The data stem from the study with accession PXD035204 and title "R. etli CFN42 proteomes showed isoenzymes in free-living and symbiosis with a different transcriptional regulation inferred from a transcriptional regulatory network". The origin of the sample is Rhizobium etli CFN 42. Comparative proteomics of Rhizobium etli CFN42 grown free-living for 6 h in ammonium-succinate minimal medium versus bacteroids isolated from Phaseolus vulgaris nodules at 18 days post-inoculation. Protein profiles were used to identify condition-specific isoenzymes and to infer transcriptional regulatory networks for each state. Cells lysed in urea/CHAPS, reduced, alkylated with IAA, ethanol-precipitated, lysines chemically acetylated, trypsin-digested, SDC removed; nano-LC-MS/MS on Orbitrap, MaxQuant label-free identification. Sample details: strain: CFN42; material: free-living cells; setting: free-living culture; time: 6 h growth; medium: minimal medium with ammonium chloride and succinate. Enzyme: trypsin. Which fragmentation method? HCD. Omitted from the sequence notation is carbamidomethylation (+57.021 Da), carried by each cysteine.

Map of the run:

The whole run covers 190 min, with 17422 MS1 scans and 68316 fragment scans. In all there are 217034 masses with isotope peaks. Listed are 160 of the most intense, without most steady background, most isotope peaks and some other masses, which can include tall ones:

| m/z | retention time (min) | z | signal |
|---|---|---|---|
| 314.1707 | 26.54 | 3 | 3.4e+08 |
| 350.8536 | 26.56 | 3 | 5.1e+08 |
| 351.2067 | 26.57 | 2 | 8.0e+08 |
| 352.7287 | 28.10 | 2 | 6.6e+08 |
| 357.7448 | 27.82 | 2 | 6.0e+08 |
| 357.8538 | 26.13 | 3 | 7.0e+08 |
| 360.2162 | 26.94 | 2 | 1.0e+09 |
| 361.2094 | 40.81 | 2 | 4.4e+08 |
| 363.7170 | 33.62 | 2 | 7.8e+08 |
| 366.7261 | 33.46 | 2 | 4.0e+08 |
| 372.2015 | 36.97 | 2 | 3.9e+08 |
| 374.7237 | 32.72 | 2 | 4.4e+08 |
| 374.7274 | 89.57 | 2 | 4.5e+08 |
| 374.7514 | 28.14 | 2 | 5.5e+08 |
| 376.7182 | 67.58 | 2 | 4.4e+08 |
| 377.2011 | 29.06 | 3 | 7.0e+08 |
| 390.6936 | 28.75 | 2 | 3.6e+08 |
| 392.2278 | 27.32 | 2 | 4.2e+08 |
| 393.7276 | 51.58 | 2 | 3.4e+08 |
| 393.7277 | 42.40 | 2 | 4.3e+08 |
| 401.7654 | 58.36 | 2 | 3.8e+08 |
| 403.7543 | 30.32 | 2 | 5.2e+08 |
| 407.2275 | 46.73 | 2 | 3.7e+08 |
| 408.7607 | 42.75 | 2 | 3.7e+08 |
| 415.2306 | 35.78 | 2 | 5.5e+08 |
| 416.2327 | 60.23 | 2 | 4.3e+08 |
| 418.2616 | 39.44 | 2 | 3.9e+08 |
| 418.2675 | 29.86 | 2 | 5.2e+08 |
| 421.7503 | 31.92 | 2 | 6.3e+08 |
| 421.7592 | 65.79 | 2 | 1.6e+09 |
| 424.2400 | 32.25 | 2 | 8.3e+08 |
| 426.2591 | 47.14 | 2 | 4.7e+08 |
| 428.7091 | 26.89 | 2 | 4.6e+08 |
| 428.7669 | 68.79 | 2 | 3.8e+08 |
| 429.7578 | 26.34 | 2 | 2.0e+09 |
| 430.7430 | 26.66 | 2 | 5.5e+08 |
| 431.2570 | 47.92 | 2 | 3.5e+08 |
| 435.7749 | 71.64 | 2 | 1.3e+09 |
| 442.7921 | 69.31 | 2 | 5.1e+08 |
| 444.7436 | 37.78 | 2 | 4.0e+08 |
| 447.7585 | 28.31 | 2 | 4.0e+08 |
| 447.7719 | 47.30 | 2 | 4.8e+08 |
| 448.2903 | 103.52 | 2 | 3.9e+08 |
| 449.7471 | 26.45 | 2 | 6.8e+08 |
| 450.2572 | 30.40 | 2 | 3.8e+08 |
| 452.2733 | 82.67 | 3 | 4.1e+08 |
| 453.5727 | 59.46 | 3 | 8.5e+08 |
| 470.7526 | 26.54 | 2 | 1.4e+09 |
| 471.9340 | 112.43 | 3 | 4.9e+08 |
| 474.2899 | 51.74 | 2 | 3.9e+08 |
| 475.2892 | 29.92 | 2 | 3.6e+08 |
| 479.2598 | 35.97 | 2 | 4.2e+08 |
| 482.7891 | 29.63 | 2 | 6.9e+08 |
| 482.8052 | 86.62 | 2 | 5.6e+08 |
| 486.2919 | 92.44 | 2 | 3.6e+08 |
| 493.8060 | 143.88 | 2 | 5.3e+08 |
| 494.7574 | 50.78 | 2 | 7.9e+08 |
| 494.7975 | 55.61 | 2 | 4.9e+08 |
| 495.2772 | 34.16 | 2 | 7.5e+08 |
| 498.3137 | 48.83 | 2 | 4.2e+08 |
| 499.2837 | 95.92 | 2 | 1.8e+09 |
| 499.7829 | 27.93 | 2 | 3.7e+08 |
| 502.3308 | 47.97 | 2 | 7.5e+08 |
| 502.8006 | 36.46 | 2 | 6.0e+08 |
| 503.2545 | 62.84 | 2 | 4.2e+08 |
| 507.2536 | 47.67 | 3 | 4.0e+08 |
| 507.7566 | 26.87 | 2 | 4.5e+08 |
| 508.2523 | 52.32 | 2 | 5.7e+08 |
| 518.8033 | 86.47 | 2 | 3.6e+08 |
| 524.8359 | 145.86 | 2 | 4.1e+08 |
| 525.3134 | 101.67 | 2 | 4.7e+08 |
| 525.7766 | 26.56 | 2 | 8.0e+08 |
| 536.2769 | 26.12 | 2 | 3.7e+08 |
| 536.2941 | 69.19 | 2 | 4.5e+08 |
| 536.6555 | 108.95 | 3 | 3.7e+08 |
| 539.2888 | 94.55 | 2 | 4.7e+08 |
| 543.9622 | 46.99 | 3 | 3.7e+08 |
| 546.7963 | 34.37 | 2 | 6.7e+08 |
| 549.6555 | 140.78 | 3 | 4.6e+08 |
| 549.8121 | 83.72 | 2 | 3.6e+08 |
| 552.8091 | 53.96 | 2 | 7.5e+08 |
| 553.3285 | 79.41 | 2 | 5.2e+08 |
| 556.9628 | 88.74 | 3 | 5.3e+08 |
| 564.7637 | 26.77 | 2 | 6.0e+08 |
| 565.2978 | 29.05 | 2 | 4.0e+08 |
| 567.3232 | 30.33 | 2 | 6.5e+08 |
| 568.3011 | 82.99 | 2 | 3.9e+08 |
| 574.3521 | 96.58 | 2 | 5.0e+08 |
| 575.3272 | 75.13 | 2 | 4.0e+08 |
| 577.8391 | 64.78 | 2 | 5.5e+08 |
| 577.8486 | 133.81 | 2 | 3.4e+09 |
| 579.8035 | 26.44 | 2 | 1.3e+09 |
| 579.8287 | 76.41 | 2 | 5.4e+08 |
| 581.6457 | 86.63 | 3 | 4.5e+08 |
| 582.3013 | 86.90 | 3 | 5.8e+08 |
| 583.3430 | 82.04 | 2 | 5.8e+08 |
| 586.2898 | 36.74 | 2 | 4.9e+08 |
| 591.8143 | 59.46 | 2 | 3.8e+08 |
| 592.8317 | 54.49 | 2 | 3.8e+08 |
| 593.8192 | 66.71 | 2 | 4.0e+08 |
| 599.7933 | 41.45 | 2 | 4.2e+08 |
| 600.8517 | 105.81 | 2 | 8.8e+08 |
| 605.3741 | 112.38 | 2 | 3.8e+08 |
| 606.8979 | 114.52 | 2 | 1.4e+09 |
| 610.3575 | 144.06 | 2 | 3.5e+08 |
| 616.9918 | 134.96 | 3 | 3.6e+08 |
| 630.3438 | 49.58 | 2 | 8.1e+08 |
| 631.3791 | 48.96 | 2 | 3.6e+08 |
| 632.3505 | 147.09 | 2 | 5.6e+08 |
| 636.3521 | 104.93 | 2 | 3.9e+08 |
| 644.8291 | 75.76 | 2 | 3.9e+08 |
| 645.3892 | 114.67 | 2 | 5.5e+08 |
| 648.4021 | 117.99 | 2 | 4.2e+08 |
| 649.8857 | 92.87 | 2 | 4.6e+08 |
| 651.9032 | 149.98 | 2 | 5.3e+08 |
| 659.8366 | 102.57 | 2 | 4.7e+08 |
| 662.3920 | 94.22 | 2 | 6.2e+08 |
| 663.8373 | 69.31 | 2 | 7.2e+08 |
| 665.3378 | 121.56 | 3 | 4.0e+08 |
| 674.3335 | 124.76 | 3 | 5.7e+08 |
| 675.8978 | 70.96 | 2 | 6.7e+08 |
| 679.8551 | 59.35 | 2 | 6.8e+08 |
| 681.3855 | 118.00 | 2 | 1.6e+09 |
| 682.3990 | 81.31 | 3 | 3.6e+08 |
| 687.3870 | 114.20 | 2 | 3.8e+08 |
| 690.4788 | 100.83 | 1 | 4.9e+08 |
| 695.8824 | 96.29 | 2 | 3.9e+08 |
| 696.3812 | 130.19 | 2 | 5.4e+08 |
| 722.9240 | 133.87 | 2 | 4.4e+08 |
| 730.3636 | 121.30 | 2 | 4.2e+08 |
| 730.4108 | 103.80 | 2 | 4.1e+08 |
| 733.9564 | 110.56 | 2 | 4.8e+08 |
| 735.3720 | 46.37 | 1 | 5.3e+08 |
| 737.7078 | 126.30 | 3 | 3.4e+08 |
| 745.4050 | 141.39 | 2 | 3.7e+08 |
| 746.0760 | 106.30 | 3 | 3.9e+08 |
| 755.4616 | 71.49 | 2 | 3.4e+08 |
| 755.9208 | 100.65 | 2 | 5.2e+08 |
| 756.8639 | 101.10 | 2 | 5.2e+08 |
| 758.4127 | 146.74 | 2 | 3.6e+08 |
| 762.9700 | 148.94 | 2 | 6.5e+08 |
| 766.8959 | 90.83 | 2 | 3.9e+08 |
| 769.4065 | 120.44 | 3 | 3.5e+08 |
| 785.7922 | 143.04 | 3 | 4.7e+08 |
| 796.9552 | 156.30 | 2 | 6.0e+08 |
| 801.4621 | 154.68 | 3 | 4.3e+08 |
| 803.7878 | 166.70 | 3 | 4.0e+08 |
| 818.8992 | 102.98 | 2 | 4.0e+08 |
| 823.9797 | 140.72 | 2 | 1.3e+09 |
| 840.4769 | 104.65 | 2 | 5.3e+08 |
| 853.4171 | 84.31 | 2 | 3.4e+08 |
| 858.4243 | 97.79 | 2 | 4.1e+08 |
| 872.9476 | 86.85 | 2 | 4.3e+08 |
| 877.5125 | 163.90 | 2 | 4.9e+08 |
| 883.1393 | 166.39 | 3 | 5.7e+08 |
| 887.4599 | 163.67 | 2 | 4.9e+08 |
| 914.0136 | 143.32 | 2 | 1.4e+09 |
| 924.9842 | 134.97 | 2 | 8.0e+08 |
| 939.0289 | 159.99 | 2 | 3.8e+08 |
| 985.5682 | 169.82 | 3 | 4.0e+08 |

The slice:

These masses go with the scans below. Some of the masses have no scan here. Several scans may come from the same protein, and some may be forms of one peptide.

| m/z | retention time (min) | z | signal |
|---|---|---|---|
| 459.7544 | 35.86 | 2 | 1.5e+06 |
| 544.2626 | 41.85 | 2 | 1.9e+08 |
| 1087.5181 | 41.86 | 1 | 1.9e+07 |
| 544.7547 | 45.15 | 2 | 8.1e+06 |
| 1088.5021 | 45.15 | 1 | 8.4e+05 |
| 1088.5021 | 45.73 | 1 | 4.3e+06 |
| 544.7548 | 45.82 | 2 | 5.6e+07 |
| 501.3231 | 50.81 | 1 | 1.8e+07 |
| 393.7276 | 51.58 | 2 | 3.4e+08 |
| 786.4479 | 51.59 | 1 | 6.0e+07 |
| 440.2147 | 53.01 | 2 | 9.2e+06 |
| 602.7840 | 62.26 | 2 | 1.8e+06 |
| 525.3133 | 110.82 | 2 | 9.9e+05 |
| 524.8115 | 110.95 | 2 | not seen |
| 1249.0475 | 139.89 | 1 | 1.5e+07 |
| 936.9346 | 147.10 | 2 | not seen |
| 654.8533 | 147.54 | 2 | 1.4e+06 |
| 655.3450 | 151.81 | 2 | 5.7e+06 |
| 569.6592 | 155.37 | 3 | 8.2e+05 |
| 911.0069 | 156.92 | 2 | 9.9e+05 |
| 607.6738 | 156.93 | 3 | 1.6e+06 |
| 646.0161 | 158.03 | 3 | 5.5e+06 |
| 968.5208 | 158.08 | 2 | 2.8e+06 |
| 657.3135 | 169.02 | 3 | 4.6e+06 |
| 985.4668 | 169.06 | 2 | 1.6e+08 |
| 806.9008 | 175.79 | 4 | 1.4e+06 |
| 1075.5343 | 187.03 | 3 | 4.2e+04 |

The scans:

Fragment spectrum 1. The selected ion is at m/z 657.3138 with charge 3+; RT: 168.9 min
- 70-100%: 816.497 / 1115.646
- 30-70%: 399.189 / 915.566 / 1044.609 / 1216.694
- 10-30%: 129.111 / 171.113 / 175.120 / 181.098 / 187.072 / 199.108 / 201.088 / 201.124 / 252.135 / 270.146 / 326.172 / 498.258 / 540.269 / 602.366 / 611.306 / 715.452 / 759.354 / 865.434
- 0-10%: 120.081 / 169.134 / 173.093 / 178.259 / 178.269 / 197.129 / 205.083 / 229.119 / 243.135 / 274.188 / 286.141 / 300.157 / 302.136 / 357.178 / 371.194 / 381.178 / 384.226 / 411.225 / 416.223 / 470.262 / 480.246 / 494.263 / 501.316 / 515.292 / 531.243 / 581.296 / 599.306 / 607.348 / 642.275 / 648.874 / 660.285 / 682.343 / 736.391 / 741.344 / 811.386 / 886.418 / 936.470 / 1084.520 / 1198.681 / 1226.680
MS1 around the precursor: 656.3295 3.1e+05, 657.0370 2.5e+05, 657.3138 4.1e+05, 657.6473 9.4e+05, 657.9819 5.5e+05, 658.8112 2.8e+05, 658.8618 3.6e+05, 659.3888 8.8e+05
Peptide matches:
* DLGASSEVPVEPALEEAAEG [90%]
Protein: Small ribosomal subunit protein uS2 (rpsB, Q2K8Y7)
Ion assignments:
m/z 205.083: y2
m/z 886.418: y9
m/z 229.119: b2
m/z 286.141: b3
m/z 357.178: b4
m/z 531.243: b6
m/z 660.285: b7
m/z 759.354: b8
m/z 1084.520: b11
m/z 187.072: y2-18
m/z 642.275: b7-18
m/z 741.344: b8-18
m/z 201.124: a2

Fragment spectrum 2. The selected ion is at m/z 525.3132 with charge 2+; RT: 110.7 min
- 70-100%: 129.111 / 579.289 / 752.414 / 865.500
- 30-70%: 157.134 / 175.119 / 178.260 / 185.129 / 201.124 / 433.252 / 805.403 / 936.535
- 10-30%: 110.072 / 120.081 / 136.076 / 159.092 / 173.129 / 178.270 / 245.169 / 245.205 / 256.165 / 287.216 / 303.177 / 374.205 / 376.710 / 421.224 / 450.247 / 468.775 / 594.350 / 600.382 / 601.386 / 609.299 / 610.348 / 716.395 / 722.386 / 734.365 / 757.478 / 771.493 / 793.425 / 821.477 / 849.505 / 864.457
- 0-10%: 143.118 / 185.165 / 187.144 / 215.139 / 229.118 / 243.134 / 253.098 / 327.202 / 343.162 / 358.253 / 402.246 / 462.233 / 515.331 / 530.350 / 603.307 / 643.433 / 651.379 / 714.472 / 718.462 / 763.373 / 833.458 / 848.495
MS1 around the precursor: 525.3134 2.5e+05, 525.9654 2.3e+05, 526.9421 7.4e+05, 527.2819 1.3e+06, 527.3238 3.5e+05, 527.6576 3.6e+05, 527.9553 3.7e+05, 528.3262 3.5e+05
Peptide matches: no peptide assigned

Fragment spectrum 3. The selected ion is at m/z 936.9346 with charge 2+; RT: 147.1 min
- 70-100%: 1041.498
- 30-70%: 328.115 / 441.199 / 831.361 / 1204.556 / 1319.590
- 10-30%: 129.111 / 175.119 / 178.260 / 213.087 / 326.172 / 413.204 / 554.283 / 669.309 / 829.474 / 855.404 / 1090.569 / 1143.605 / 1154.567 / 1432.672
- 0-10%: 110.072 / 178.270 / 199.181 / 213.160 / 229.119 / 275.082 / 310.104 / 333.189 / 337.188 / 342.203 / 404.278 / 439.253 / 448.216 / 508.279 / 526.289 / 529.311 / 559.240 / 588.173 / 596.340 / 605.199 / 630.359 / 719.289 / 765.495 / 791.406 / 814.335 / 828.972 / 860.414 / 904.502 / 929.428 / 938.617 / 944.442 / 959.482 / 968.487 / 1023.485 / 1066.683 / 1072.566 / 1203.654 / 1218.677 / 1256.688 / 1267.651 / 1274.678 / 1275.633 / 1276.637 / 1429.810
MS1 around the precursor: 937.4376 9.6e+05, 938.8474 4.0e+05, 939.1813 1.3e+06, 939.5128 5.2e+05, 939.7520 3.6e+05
Peptide matches:
* DPDLIDYPIPGNDDASR [99%]
Protein: Small ribosomal subunit protein uS2 (rpsB, Q2K8Y7)
Ion assignments:
m/z 175.119: y1
m/z 333.189: y3
m/z 448.216: y4
m/z 831.361: y8
m/z 944.442: y9
m/z 1041.498: y10
m/z 1204.556: y11
m/z 1319.590: y12
m/z 1432.672: y13
m/z 213.087: b2
m/z 328.115: b3
m/z 441.199: b4
m/z 554.283: b5
m/z 669.309: b6
m/z 929.428: b8
m/z 814.335: y8-17
m/z 1023.485: y10-18
m/z 310.104: b3-18
m/z 413.204: a4
m/z 526.289: a5
m/z 229.119: int(DL)
m/z 326.172: int(PDL)
m/z 342.203: int(DLI)
m/z 439.253: int(PDLI)

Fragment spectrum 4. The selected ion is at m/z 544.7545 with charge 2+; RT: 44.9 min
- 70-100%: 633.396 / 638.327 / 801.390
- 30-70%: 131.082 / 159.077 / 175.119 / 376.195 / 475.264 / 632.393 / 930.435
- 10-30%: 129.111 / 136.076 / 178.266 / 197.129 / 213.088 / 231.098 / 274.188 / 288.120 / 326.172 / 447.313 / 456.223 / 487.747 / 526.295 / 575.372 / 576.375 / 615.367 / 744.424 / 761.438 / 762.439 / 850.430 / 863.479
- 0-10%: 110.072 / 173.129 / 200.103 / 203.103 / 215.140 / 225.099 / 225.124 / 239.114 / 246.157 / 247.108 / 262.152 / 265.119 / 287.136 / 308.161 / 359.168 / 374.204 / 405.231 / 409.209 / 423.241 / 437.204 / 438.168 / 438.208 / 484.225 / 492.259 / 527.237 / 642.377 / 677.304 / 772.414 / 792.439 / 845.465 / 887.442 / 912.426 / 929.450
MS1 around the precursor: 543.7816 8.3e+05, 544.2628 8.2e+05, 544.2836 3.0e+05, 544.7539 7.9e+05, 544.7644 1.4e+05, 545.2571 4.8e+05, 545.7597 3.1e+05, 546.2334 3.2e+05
Peptide matches:
* SAQ[+0.9840]YYVNSR [99%]
Protein: Small ribosomal subunit protein uS2 (rpsB, Q2K8Y7)
Ion assignments:
m/z 175.119: y1
m/z 262.152: y2
m/z 376.195: y3
m/z 475.264: y4
m/z 638.327: y5
m/z 801.390: y6
m/z 930.435: y7
m/z 159.077: b2
m/z 288.120: b3
m/z 359.168: y3-17
m/z 912.426: y7-18
m/z 131.082: a2
m/z 136.076: imm(Y)

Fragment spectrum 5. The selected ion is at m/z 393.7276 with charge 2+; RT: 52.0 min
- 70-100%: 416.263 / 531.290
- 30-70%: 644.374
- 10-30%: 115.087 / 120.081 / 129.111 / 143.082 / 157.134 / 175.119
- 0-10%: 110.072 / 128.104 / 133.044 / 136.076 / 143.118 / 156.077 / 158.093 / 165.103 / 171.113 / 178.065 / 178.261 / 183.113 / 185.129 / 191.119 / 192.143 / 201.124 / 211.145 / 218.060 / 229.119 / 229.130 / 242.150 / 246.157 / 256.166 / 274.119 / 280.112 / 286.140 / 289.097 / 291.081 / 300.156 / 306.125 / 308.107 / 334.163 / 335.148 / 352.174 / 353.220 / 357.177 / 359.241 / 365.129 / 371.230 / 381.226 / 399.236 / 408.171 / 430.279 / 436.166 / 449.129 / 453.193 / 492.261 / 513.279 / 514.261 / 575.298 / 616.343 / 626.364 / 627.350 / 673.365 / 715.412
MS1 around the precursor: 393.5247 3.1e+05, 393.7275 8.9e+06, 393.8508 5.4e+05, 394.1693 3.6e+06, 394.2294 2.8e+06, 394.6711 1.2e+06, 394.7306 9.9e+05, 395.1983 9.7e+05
Peptide matches:
* AAIDGIAR [99%]
Protein: Small ribosomal subunit protein uS2 (rpsB, Q2K8Y7)
Ion assignments:
m/z 175.119: y1
m/z 246.157: y2
m/z 359.241: y3
m/z 416.263: y4
m/z 531.290: y5
m/z 644.374: y6
m/z 715.412: y7
m/z 143.082: b2
m/z 256.166: b3
m/z 158.093: y1-17
m/z 229.130: y2-17
m/z 399.236: y4-17
m/z 513.279: y5-18
m/z 514.261: y5-17
m/z 626.364: y6-18
m/z 627.350: y6-17
m/z 115.087: a2
m/z 143.118: int(GI-28)
m/z 157.134: int(AI-28)
m/z 171.113: int(GI)
m/z 185.129: int(AI)
m/z 201.124: int(ID-28)
m/z 229.119: int(ID)
m/z 242.150: int(GIA)
m/z 286.140: int(IDG)
m/z 300.156: int(AID)
m/z 357.177: int(AIDG)

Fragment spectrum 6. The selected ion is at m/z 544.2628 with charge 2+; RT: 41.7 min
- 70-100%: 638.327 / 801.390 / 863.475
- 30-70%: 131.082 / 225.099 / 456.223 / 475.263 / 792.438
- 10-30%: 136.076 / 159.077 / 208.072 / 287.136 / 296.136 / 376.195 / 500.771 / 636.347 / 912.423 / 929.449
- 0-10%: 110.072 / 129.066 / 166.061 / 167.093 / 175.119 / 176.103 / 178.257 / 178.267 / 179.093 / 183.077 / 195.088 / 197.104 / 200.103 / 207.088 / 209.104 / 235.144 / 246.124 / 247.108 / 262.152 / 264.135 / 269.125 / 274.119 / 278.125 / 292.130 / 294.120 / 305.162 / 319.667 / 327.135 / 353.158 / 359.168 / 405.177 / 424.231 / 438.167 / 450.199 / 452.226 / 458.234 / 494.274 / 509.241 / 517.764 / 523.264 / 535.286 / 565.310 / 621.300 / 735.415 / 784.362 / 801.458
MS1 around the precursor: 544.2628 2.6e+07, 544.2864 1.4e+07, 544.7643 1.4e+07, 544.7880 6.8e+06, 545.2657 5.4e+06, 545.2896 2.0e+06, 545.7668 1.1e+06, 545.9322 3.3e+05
Against scan 4, this peptide measures about 0.98 Da lighter. Recurring here: that scan's b2, y1, y2, y3, y4, y5 and y6. Shifted by that mass: scan 4's b3 to 287.136, y7 to 929.449.
Peptide matches:
* SAQYYVNSR [99%]
Protein: Small ribosomal subunit protein uS2 (rpsB, Q2K8Y7)
Ion assignments:
m/z 175.119: y1
m/z 262.152: y2
m/z 376.195: y3
m/z 475.263: y4
m/z 638.327: y5
m/z 319.667: y5^2+
m/z 801.390: y6
m/z 929.449: y7
m/z 159.077: b2
m/z 287.136: b3
m/z 450.199: b4
m/z 359.168: y3-17
m/z 458.234: y4-17
m/z 621.300: y5-17
m/z 784.362: y6-17
m/z 912.423: y7-17
m/z 456.223: y7-18^2+
m/z 269.125: b3-18
m/z 131.082: a2
m/z 200.103: int(AQ)
m/z 264.135: int(QY-28)
m/z 292.130: int(QY)
m/z 327.135: int(YY)
m/z 136.076: imm(Y)
Probably co-isolated: SHAGVAATAFR, charge 2, m/z 544.29; its peaks: b2 225.099, b3 296.136, b4 353.158, b5 452.226, y4 494.274, b6 523.264, y5 565.310, y6 636.347, y7 735.415, y8 792.438, y9 863.475

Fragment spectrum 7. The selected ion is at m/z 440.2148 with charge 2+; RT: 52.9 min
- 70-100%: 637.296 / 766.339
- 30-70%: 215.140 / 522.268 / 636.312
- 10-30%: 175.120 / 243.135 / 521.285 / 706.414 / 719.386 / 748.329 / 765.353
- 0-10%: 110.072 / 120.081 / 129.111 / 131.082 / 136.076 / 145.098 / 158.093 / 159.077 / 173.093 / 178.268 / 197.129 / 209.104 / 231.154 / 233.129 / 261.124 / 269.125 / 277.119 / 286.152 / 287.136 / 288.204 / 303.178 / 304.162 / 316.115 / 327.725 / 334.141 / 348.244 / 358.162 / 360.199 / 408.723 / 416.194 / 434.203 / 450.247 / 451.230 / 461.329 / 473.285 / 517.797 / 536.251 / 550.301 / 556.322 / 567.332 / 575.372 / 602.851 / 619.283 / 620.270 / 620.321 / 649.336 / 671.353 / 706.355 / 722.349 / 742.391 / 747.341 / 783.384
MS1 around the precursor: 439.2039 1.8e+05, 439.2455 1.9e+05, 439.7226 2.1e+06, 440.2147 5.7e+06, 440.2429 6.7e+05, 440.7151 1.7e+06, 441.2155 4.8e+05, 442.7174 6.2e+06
Peptide matches:
* IEDAFER [45%]
* EIDAFER [30%]
* something unlisted [25%]
Ion assignments (best match):
m/z 175.120: y1
m/z 304.162: y2
m/z 451.230: y3
m/z 522.268: y4
m/z 637.296: y5
m/z 766.339: y6
m/z 243.135: b2
m/z 358.162: b3
m/z 158.093: y1-17
m/z 286.152: y2-18
m/z 287.136: y2-17
m/z 434.203: y3-17
m/z 619.283: y5-18
m/z 620.270: y5-17
m/z 748.329: y6-18
m/z 215.140: a2
m/z 277.119: int(FE)
m/z 316.115: int(EDA)
m/z 334.141: int(DAF)
m/z 120.081: imm(F)

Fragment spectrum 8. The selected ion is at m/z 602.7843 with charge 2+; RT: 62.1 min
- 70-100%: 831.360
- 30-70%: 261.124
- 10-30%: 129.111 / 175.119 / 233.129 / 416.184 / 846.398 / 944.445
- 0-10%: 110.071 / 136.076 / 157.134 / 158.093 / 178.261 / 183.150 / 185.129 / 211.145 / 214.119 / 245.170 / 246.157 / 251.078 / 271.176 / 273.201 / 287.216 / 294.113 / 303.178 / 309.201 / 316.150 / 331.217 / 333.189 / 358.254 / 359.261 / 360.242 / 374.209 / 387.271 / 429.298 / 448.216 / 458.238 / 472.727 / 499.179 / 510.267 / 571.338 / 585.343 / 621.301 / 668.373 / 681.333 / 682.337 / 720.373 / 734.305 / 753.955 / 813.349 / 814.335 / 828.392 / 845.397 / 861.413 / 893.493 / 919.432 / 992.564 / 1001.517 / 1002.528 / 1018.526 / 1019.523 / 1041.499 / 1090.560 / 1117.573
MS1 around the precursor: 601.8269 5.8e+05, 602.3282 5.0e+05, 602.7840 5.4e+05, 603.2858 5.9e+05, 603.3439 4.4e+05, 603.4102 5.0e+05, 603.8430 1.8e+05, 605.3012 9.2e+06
Relative to scan 3, this peptide measures about 668.30 Da lighter. Recurring here: that scan's y1, y3, y4, y8, y9 and y10. Moved by the same mass: scan 3's b8 to 261.124 (b2 here).
Peptide matches:
* YPIPGNDDASR [99%]
Protein: Small ribosomal subunit protein uS2 (rpsB, Q2K8Y7)
Ion assignments:
m/z 175.119: y1
m/z 333.189: y3
m/z 448.216: y4
m/z 734.305: y7
m/z 831.360: y8
m/z 416.184: y8^2+
m/z 944.445: y9
m/z 472.727: y9^2+
m/z 1041.499: y10
m/z 261.124: b2
m/z 374.209: b3
m/z 158.093: y1-17
m/z 813.349: y8-18
m/z 814.335: y8-17
m/z 510.267: b5-18
m/z 233.129: a2
m/z 183.150: int(PI-28)
m/z 211.145: int(PI)
m/z 499.179: int(PGNDD)
m/z 136.076: imm(Y)

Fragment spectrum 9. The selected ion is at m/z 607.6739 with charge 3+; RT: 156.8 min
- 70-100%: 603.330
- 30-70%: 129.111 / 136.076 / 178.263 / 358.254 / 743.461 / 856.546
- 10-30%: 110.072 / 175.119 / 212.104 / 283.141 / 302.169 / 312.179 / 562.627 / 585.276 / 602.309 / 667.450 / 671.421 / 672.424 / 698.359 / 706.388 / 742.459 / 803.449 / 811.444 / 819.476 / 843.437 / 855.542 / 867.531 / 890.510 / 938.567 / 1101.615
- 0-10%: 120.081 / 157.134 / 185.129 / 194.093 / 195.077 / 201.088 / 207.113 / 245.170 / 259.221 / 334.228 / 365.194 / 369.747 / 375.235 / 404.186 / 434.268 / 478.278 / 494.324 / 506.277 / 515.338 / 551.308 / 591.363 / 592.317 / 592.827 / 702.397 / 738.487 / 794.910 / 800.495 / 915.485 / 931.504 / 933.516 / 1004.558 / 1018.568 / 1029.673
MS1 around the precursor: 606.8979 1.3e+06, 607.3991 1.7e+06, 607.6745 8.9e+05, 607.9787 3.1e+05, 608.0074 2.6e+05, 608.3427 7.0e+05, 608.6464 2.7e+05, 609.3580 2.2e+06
Peptide matches:
* NIHIIDLAQTVPMLSR [99%]
Protein: Small ribosomal subunit protein uS2 (rpsB, Q2K8Y7)
Ion assignments:
m/z 175.119: y1
m/z 375.235: y3
m/z 506.277: y4
m/z 603.330: y5
m/z 302.169: y5^2+
m/z 702.397: y6
m/z 803.449: y7
m/z 931.504: y8
m/z 365.194: b3
m/z 478.278: b4
m/z 591.363: b5
m/z 706.388: b6
m/z 819.476: b7
m/z 890.510: b8
m/z 1018.568: b9
m/z 1101.615: b10-18
m/z 551.308: b10-18^2+
m/z 110.072: imm(H)

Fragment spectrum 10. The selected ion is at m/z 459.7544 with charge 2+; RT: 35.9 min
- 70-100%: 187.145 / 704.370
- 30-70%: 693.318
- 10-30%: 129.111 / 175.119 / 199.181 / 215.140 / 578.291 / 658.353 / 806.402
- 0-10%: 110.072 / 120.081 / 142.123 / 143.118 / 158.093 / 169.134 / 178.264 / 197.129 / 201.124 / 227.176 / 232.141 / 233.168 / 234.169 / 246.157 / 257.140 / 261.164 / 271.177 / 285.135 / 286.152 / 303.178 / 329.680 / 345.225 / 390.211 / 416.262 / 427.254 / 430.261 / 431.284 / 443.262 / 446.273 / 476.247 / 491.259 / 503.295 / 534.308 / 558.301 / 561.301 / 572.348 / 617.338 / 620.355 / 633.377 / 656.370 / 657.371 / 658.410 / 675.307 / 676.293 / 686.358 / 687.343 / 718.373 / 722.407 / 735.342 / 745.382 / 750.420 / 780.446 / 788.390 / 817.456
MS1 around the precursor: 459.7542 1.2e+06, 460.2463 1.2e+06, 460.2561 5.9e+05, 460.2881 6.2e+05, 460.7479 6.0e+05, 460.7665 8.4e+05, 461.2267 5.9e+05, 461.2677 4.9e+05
Peptide matches:
* TISNSIQR [99%]
Protein: Small ribosomal subunit protein uS2 (rpsB, Q2K8Y7)
Ion assignments:
m/z 175.119: y1
m/z 303.178: y2
m/z 416.262: y3
m/z 503.295: y4
m/z 617.338: y5
m/z 704.370: y6
m/z 817.456: y7
m/z 215.140: b2
m/z 158.093: y1-17
m/z 286.152: y2-17
m/z 686.358: y6-18
m/z 687.343: y6-17
m/z 197.129: b2-18
m/z 187.145: a2
m/z 201.124: int(IS)

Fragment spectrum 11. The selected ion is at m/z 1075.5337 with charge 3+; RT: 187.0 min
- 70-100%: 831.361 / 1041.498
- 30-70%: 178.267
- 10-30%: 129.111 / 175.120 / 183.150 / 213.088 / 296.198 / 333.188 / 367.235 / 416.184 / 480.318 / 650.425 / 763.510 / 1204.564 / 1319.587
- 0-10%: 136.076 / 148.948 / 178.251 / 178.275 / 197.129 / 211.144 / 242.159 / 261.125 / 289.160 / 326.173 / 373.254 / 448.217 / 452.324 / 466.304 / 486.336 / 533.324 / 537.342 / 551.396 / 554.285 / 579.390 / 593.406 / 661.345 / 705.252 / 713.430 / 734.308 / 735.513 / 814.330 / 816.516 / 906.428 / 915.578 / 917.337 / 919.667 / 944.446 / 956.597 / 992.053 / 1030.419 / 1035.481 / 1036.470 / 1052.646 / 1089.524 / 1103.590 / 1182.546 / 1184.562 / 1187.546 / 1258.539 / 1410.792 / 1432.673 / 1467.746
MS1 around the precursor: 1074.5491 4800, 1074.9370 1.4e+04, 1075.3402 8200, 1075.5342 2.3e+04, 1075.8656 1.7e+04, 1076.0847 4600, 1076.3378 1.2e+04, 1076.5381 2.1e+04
Relative to scan 3, the neutral mass is about 1351.72 Da heavier. The peaks in common include scan 3's y3, y4, y8, y9, y10, y11, y12 and y13.
Peptide matches:
* LGIPVVAIIDSNCDPDLIDYPIPGNDDASR [99%]
Protein: Small ribosomal subunit protein uS2 (rpsB, Q2K8Y7)
Ion assignments:
m/z 175.120: y1
m/z 333.188: y3
m/z 448.217: y4
m/z 734.308: y7
m/z 831.361: y8
m/z 416.184: y8^2+
m/z 944.446: y9
m/z 1041.498: y10
m/z 1204.564: y11
m/z 1319.587: y12
m/z 1432.673: y13
m/z 480.318: b5
m/z 579.390: b6
m/z 650.425: b7
m/z 763.510: b8
m/z 1467.746: b14
m/z 814.330: y8-17
m/z 1187.546: y11-17
m/z 452.324: a5
m/z 551.396: a6
m/z 735.513: a8
m/z 183.150: int(IP-28)
m/z 197.129: int(PV)
m/z 211.144: int(IP)
m/z 213.088: int(DP)
m/z 261.125: int(YP)
m/z 296.198: int(PVV)
m/z 326.173: int(PDL)
m/z 367.235: int(GIPV)
m/z 554.285: int(PDLID)
m/z 593.406: int(PVVAII)
m/z 136.076: imm(Y)

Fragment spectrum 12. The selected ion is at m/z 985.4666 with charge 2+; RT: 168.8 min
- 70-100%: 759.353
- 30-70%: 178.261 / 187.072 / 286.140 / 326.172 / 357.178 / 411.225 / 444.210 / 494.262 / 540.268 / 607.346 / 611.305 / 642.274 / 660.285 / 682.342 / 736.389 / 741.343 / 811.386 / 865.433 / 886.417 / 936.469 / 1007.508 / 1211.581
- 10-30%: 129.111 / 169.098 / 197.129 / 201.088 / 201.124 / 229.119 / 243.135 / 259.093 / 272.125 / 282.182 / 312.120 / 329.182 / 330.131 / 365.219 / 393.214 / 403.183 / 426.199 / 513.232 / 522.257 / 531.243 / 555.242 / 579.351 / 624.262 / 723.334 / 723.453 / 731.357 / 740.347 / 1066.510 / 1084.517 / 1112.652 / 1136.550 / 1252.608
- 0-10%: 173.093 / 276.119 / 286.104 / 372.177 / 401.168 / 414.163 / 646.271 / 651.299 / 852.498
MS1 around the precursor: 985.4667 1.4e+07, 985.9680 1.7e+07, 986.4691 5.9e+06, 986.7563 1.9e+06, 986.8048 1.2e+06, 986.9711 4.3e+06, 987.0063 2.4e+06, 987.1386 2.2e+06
Same neutral mass as scan 1, at another charge and at about the same time. The peaks in common include that scan's b2, b3, b4, b6, b7, b8, b11 and y9.
Peptide matches:
* DLGASSEVPVEPALEEAAEG [99%]
Protein: Small ribosomal subunit protein uS2 (rpsB, Q2K8Y7)
Ion assignments:
m/z 276.119: y3
m/z 886.417: y9
m/z 1211.581: y12
m/z 229.119: b2
m/z 286.140: b3
m/z 357.178: b4
m/z 444.210: b5
m/z 531.243: b6
m/z 660.285: b7
m/z 759.353: b8
m/z 1084.517: b11
m/z 1252.608: b13
m/z 187.072: y2-18
m/z 426.199: b5-18
m/z 513.232: b6-18
m/z 642.274: b7-18
m/z 741.343: b8-18
m/z 1066.510: b11-18
m/z 201.124: a2
m/z 329.182: a4
m/z 731.357: a8
m/z 272.125: int(EAA)
m/z 282.182: int(PAL)
m/z 312.120: int(EEA-18)
m/z 326.172: int(EVP)
m/z 330.131: int(EEA)
m/z 372.177: int(LEE)
m/z 401.168: int(EEAA)
m/z 403.183: int(SSEV)
m/z 411.225: int(EPAL)
m/z 494.262: int(PVEPA)
m/z 540.268: int(PALEE)
m/z 607.346: int(PVEPAL)
m/z 611.305: int(PALEEA)

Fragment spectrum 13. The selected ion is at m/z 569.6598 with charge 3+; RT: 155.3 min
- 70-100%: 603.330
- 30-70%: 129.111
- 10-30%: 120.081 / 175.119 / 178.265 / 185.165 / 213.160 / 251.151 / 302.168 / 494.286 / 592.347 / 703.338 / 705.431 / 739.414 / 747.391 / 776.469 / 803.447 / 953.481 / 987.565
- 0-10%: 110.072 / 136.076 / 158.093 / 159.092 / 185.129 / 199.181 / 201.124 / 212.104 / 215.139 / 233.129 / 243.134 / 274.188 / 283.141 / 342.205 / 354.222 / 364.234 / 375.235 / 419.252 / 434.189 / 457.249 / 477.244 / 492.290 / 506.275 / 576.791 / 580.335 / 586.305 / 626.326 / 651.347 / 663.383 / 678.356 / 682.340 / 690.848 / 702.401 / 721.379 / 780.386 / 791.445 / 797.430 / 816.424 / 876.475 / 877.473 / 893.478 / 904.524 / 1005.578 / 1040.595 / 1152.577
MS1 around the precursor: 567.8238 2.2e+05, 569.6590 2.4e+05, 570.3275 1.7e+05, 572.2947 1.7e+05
Against scan 9, the neutral mass is about 114.04 Da lighter. Recurring here: scan 9's y1, y3, y4, y5, y5^2+, y6 and y7. Moved by the same mass: that scan's b3 to 251.151 (b2 here), b4 to 364.234 (b3 here), b6 to 592.347 (b5 here), b7 to 705.431 (b6 here), b8 to 776.469 (b7 here).
Peptide matches:
* IHIIDLAQTVPMLSR [99%]
Protein: Small ribosomal subunit protein uS2 (rpsB, Q2K8Y7)
Ion assignments:
m/z 175.119: y1
m/z 375.235: y3
m/z 506.275: y4
m/z 603.330: y5
m/z 302.168: y5^2+
m/z 702.401: y6
m/z 803.447: y7
m/z 251.151: b2
m/z 364.234: b3
m/z 592.347: b5
m/z 705.431: b6
m/z 776.469: b7
m/z 904.524: b8
m/z 1005.578: b9
m/z 158.093: y1-17
m/z 586.305: y5-17
m/z 457.249: y8-18^2+
m/z 987.565: b9-18
m/z 494.286: b9-18^2+
m/z 185.129: int(LA)
m/z 201.124: int(TV)
m/z 342.205: int(IID)
m/z 110.072: imm(H)

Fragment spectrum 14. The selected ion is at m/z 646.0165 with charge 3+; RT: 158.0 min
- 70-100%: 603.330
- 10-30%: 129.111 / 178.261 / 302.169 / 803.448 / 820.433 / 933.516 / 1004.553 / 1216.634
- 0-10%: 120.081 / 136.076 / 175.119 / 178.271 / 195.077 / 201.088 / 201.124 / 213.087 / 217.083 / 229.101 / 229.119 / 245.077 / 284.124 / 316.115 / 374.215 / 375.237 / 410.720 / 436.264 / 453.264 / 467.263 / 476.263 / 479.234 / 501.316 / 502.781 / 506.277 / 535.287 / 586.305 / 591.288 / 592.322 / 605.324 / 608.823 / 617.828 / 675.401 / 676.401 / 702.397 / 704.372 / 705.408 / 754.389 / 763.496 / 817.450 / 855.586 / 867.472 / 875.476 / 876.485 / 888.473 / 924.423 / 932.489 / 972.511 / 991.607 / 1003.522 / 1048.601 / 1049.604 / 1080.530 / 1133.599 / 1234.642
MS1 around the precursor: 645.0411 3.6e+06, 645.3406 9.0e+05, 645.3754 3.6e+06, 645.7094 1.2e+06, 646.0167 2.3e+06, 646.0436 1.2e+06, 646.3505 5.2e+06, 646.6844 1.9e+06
Relative to scan 9, the neutral mass is about 115.03 Da heavier. Recurring here: scan 9's y1, y3, y4, y5, y5^2+, y6 and y7. Shifted by that mass: scan 9's b9 to 1133.599 (b10 here).
Peptide matches:
* NNIHIIDLAQ[+0.9840]TVPMLSR [99%]
Protein: Small ribosomal subunit protein uS2 (rpsB, Q2K8Y7)
Ion assignments:
m/z 175.119: y1
m/z 375.237: y3
m/z 506.277: y4
m/z 603.330: y5
m/z 302.169: y5^2+
m/z 702.397: y6
m/z 803.448: y7
m/z 932.489: y8
m/z 1003.522: y9
m/z 479.234: b4
m/z 592.322: b5
m/z 705.408: b6
m/z 820.433: b7
m/z 410.720: b7^2+
m/z 933.516: b8
m/z 467.263: b8^2+
m/z 1004.553: b9
m/z 502.781: b9^2+
m/z 1133.599: b10
m/z 1234.642: b11
m/z 617.828: b11^2+
m/z 586.305: y5-17
m/z 1216.634: b11-18
m/z 608.823: b11-18^2+
m/z 201.088: int(AQ[+0.9840])
m/z 201.124: int(TV)
m/z 229.101: int(PM)
m/z 229.119: int(ID)

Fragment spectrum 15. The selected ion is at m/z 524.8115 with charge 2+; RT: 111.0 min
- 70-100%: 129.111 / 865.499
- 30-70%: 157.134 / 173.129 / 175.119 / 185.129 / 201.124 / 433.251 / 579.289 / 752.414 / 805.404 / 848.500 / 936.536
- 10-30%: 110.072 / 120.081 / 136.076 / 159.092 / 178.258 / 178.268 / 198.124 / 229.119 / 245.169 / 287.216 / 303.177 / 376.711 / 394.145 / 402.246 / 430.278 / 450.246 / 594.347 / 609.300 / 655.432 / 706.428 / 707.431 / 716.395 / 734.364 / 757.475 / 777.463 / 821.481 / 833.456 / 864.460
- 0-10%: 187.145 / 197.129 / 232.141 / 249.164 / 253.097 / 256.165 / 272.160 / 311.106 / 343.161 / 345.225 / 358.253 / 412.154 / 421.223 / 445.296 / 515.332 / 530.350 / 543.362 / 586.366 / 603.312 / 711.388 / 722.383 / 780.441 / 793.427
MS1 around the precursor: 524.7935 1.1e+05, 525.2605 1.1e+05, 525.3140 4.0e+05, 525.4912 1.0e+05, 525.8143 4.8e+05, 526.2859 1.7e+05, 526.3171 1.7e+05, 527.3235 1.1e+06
Peptide matches:
* TVAAYLLAAR [90%]
Protein: Hypothetical conserved protein (RHE_PF00322, Q2JYX4)
Ion assignments:
m/z 175.119: y1
m/z 430.278: y4
m/z 543.362: y5
m/z 706.428: y6
m/z 777.463: y7
m/z 848.500: y8
m/z 201.124: b2
m/z 272.160: b3
m/z 173.129: a2
m/z 256.165: int(LAA)
m/z 136.076: imm(Y)

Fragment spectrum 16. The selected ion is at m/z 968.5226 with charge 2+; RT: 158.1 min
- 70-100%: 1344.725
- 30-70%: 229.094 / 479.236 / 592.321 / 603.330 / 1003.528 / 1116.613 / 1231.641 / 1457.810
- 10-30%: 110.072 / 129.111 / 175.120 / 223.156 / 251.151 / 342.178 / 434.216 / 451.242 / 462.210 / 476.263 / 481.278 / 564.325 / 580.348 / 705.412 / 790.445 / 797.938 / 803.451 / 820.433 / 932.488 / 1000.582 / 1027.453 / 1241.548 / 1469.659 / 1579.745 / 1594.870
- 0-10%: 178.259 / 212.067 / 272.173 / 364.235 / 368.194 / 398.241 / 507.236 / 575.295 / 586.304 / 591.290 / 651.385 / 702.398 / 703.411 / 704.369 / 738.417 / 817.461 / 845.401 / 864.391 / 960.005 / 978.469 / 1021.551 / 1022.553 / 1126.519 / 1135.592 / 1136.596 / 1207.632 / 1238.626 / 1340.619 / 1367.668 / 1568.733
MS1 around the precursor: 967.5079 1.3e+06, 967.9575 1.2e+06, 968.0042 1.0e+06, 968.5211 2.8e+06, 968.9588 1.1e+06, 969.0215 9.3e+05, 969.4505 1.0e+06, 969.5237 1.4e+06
Same neutral mass as scan 14, at another charge and at about the same time. The peaks in common include that scan's b6, b7, y1, y5, y6, y7, y8 and y9.
Peptide matches:
* NNIHIIDLAQ[+0.9840]TVPMLSR [99%]
Protein: Small ribosomal subunit protein uS2 (rpsB, Q2K8Y7)
Ion assignments:
m/z 175.120: y1
m/z 603.330: y5
m/z 702.398: y6
m/z 803.451: y7
m/z 932.488: y8
m/z 1003.528: y9
m/z 1116.613: y10
m/z 1231.641: y11
m/z 1344.725: y12
m/z 1457.810: y13
m/z 1594.870: y14
m/z 797.938: y14^2+
m/z 229.094: b2
m/z 342.178: b3
m/z 479.236: b4
m/z 592.321: b5
m/z 705.412: b6
m/z 820.433: b7
m/z 586.304: y5-17
m/z 212.067: b2-17
m/z 462.210: b4-17
m/z 575.295: b5-17
m/z 451.242: a4
m/z 564.325: a5
m/z 960.005: precursor-17^2+
m/z 223.156: int(IH-28)
m/z 251.151: int(IH)
m/z 364.235: int(IHI)
m/z 110.072: imm(H)

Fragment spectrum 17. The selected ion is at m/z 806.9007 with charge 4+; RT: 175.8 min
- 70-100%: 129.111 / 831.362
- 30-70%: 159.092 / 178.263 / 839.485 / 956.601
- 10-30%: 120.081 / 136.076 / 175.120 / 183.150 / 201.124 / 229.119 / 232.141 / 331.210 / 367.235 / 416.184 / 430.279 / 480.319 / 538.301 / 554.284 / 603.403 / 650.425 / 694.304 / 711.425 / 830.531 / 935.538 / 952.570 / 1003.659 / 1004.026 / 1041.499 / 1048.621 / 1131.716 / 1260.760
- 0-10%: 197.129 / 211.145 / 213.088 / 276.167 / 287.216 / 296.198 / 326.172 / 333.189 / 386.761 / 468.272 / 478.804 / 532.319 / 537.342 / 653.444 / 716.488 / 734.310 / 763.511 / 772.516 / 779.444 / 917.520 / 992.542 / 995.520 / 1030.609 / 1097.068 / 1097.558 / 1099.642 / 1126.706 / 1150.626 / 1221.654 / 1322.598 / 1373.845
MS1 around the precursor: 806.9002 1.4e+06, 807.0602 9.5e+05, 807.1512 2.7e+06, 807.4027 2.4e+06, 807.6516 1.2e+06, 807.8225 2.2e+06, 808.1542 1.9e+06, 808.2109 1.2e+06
Same neutral mass as scan 11, in a different charge state, but 11 min earlier. Recurring here: that scan's b7, b8, y1, y3, y7, y8, y8^2+ and y10.
Peptide matches:
* LGIPVVAIIDSNCDPDLIDYPIPGNDDASR [90%]
Protein: Small ribosomal subunit protein uS2 (rpsB, Q2K8Y7)
Ion assignments:
m/z 175.120: y1
m/z 333.189: y3
m/z 734.310: y7
m/z 831.362: y8
m/z 416.184: y8^2+
m/z 1041.499: y10
m/z 480.319: b5
m/z 650.425: b7
m/z 763.511: b8
m/z 296.198: int(PVV)
m/z 326.172: int(PDL)
m/z 367.235: int(GIPV)
m/z 554.284: int(PDLID)
m/z 136.076: imm(Y)

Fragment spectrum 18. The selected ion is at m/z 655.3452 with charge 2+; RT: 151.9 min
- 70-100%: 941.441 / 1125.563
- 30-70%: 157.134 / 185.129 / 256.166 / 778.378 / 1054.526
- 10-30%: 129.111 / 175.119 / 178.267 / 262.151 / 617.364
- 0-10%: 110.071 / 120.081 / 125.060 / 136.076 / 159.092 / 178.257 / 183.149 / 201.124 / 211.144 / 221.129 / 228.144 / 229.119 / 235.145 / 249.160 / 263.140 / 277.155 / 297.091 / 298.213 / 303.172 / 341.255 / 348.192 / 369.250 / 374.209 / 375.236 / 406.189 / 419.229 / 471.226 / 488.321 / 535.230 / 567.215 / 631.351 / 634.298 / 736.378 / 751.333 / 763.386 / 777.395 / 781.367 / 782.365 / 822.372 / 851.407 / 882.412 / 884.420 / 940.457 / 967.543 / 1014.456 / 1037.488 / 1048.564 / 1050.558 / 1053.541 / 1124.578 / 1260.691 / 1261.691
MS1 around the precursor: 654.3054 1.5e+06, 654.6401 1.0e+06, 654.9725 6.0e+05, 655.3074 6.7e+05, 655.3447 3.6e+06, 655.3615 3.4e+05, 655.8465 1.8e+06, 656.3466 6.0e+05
Peptide matches: unknown

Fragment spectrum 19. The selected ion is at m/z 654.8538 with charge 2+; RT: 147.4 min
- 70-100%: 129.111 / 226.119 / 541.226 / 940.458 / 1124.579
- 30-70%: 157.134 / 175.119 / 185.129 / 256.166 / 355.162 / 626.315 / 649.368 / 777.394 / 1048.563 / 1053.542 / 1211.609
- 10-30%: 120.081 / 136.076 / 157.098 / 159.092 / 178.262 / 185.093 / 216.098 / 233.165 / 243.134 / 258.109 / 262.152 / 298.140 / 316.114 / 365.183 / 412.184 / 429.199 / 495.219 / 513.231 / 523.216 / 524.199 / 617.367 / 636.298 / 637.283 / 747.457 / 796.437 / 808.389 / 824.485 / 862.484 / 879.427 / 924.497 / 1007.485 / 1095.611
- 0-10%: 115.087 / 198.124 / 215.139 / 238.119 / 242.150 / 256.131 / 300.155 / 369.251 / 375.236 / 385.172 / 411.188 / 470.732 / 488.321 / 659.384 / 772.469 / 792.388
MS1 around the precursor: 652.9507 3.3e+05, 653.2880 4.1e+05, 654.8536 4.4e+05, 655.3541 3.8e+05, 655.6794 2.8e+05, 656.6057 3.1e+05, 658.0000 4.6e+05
Peptide matches:
* AIALYCELISR [99%]
Protein: Small ribosomal subunit protein uS2 (rpsB, Q2K8Y7)
Ion assignments:
m/z 175.119: y1
m/z 262.152: y2
m/z 375.236: y3
m/z 488.321: y4
m/z 617.367: y5
m/z 777.394: y6
m/z 940.458: y7
m/z 470.732: y7^2+
m/z 1053.542: y8
m/z 1124.579: y9
m/z 185.129: b2
m/z 256.166: b3
m/z 369.251: b4
m/z 157.134: a2
m/z 136.076: imm(Y)

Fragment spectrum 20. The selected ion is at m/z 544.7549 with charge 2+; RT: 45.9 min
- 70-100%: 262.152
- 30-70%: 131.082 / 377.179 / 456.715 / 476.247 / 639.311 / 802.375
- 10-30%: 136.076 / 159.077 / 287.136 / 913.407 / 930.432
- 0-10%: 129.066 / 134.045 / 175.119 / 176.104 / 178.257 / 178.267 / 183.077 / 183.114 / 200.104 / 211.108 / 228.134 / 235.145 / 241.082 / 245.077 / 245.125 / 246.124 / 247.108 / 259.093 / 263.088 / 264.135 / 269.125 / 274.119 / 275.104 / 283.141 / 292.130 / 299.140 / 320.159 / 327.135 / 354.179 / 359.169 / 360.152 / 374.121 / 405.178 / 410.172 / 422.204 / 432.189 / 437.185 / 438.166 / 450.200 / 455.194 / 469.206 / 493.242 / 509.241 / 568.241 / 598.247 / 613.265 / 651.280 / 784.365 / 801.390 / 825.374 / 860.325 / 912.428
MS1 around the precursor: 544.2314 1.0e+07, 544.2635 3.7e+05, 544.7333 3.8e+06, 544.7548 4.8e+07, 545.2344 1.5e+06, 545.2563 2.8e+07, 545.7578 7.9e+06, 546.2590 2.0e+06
Same precursor as scan 4. A modification may sit on another residue here, which would move the fragments between the two sites. Shared peaks include that scan's b2, y1, y2 and y7.
Peptide matches:
* SAQYYVN[+0.9840]SR [90%]
Protein: Small ribosomal subunit protein uS2 (rpsB, Q2K8Y7)
Ion assignments:
m/z 175.119: y1
m/z 262.152: y2
m/z 377.179: y3
m/z 476.247: y4
m/z 639.311: y5
m/z 320.159: y5^2+
m/z 802.375: y6
m/z 930.432: y7
m/z 159.077: b2
m/z 287.136: b3
m/z 450.200: b4
m/z 613.265: b5
m/z 245.125: y2-17
m/z 359.169: y3-18
m/z 360.152: y3-17
m/z 784.365: y6-18
m/z 912.428: y7-18
m/z 913.407: y7-17
m/z 456.715: y7-18^2+
m/z 269.125: b3-18
m/z 432.189: b4-18
m/z 131.082: a2
m/z 422.204: a4
m/z 200.104: int(AQ)
m/z 264.135: int(QY-28)
m/z 292.130: int(QY)
m/z 299.140: int(YY-28)
m/z 327.135: int(YY)
m/z 455.194: int(QYY)
m/z 136.076: imm(Y)

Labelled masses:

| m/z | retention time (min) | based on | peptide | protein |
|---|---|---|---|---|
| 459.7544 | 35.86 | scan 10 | TISNSIQR | rpsB |
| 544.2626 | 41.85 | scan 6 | SAQYYVNSR | rpsB |
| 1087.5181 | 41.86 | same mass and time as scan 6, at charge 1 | SAQYYVNSR | rpsB |
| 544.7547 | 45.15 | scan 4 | SAQ[+0.9840]YYVNSR | rpsB |
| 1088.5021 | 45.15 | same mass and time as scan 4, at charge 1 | SAQ[+0.9840]YYVNSR | rpsB |
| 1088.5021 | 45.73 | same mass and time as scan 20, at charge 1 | SAQYYVN[+0.9840]SR | rpsB |
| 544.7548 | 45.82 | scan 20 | SAQYYVN[+0.9840]SR | rpsB |
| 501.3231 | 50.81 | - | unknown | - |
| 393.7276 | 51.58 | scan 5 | AAIDGIAR | rpsB |
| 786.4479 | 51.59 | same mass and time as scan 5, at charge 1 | AAIDGIAR | rpsB |
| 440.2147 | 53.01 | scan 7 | IEDAFER (only a guess) | - |
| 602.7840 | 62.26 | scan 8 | YPIPGNDDASR | rpsB |
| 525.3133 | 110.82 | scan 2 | unknown | - |
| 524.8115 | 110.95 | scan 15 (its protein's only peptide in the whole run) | TVAAYLLAAR | Hypothetical conserved protein (Q2JYX4) (rests on one peptide) |
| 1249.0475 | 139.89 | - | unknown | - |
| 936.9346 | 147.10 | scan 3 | DPDLIDYPIPGNDDASR | rpsB |
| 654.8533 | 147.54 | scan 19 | AIALYCELISR | rpsB |
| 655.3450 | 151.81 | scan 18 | unknown | - |
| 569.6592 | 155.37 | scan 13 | IHIIDLAQTVPMLSR | rpsB |
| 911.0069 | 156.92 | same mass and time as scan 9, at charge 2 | NIHIIDLAQTVPMLSR | rpsB |
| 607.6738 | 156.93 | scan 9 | NIHIIDLAQTVPMLSR | rpsB |
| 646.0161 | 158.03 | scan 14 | NNIHIIDLAQ[+0.9840]TVPMLSR | rpsB |
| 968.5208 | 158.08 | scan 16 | NNIHIIDLAQ[+0.9840]TVPMLSR | rpsB |
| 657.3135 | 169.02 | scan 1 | DLGASSEVPVEPALEEAAEG | rpsB |
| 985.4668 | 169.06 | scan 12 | DLGASSEVPVEPALEEAAEG | rpsB |
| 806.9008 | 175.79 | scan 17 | LGIPVVAIIDSNCDPDLIDYPIPGNDDASR | rpsB |
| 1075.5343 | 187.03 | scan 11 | LGIPVVAIIDSNCDPDLIDYPIPGNDDASR | rpsB |

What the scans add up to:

- Scans 1, 3, 4, 5, 6, 8, 9, 10, 11, 12, 13, 14, 16, 17, 19 and 20: 11 peptides of Small ribosomal subunit protein uS2 (rpsB, Q2K8Y7). These scans cover residues 38-54, 89-97, 108-115, 180-228 and 236-255 of its 255 residues.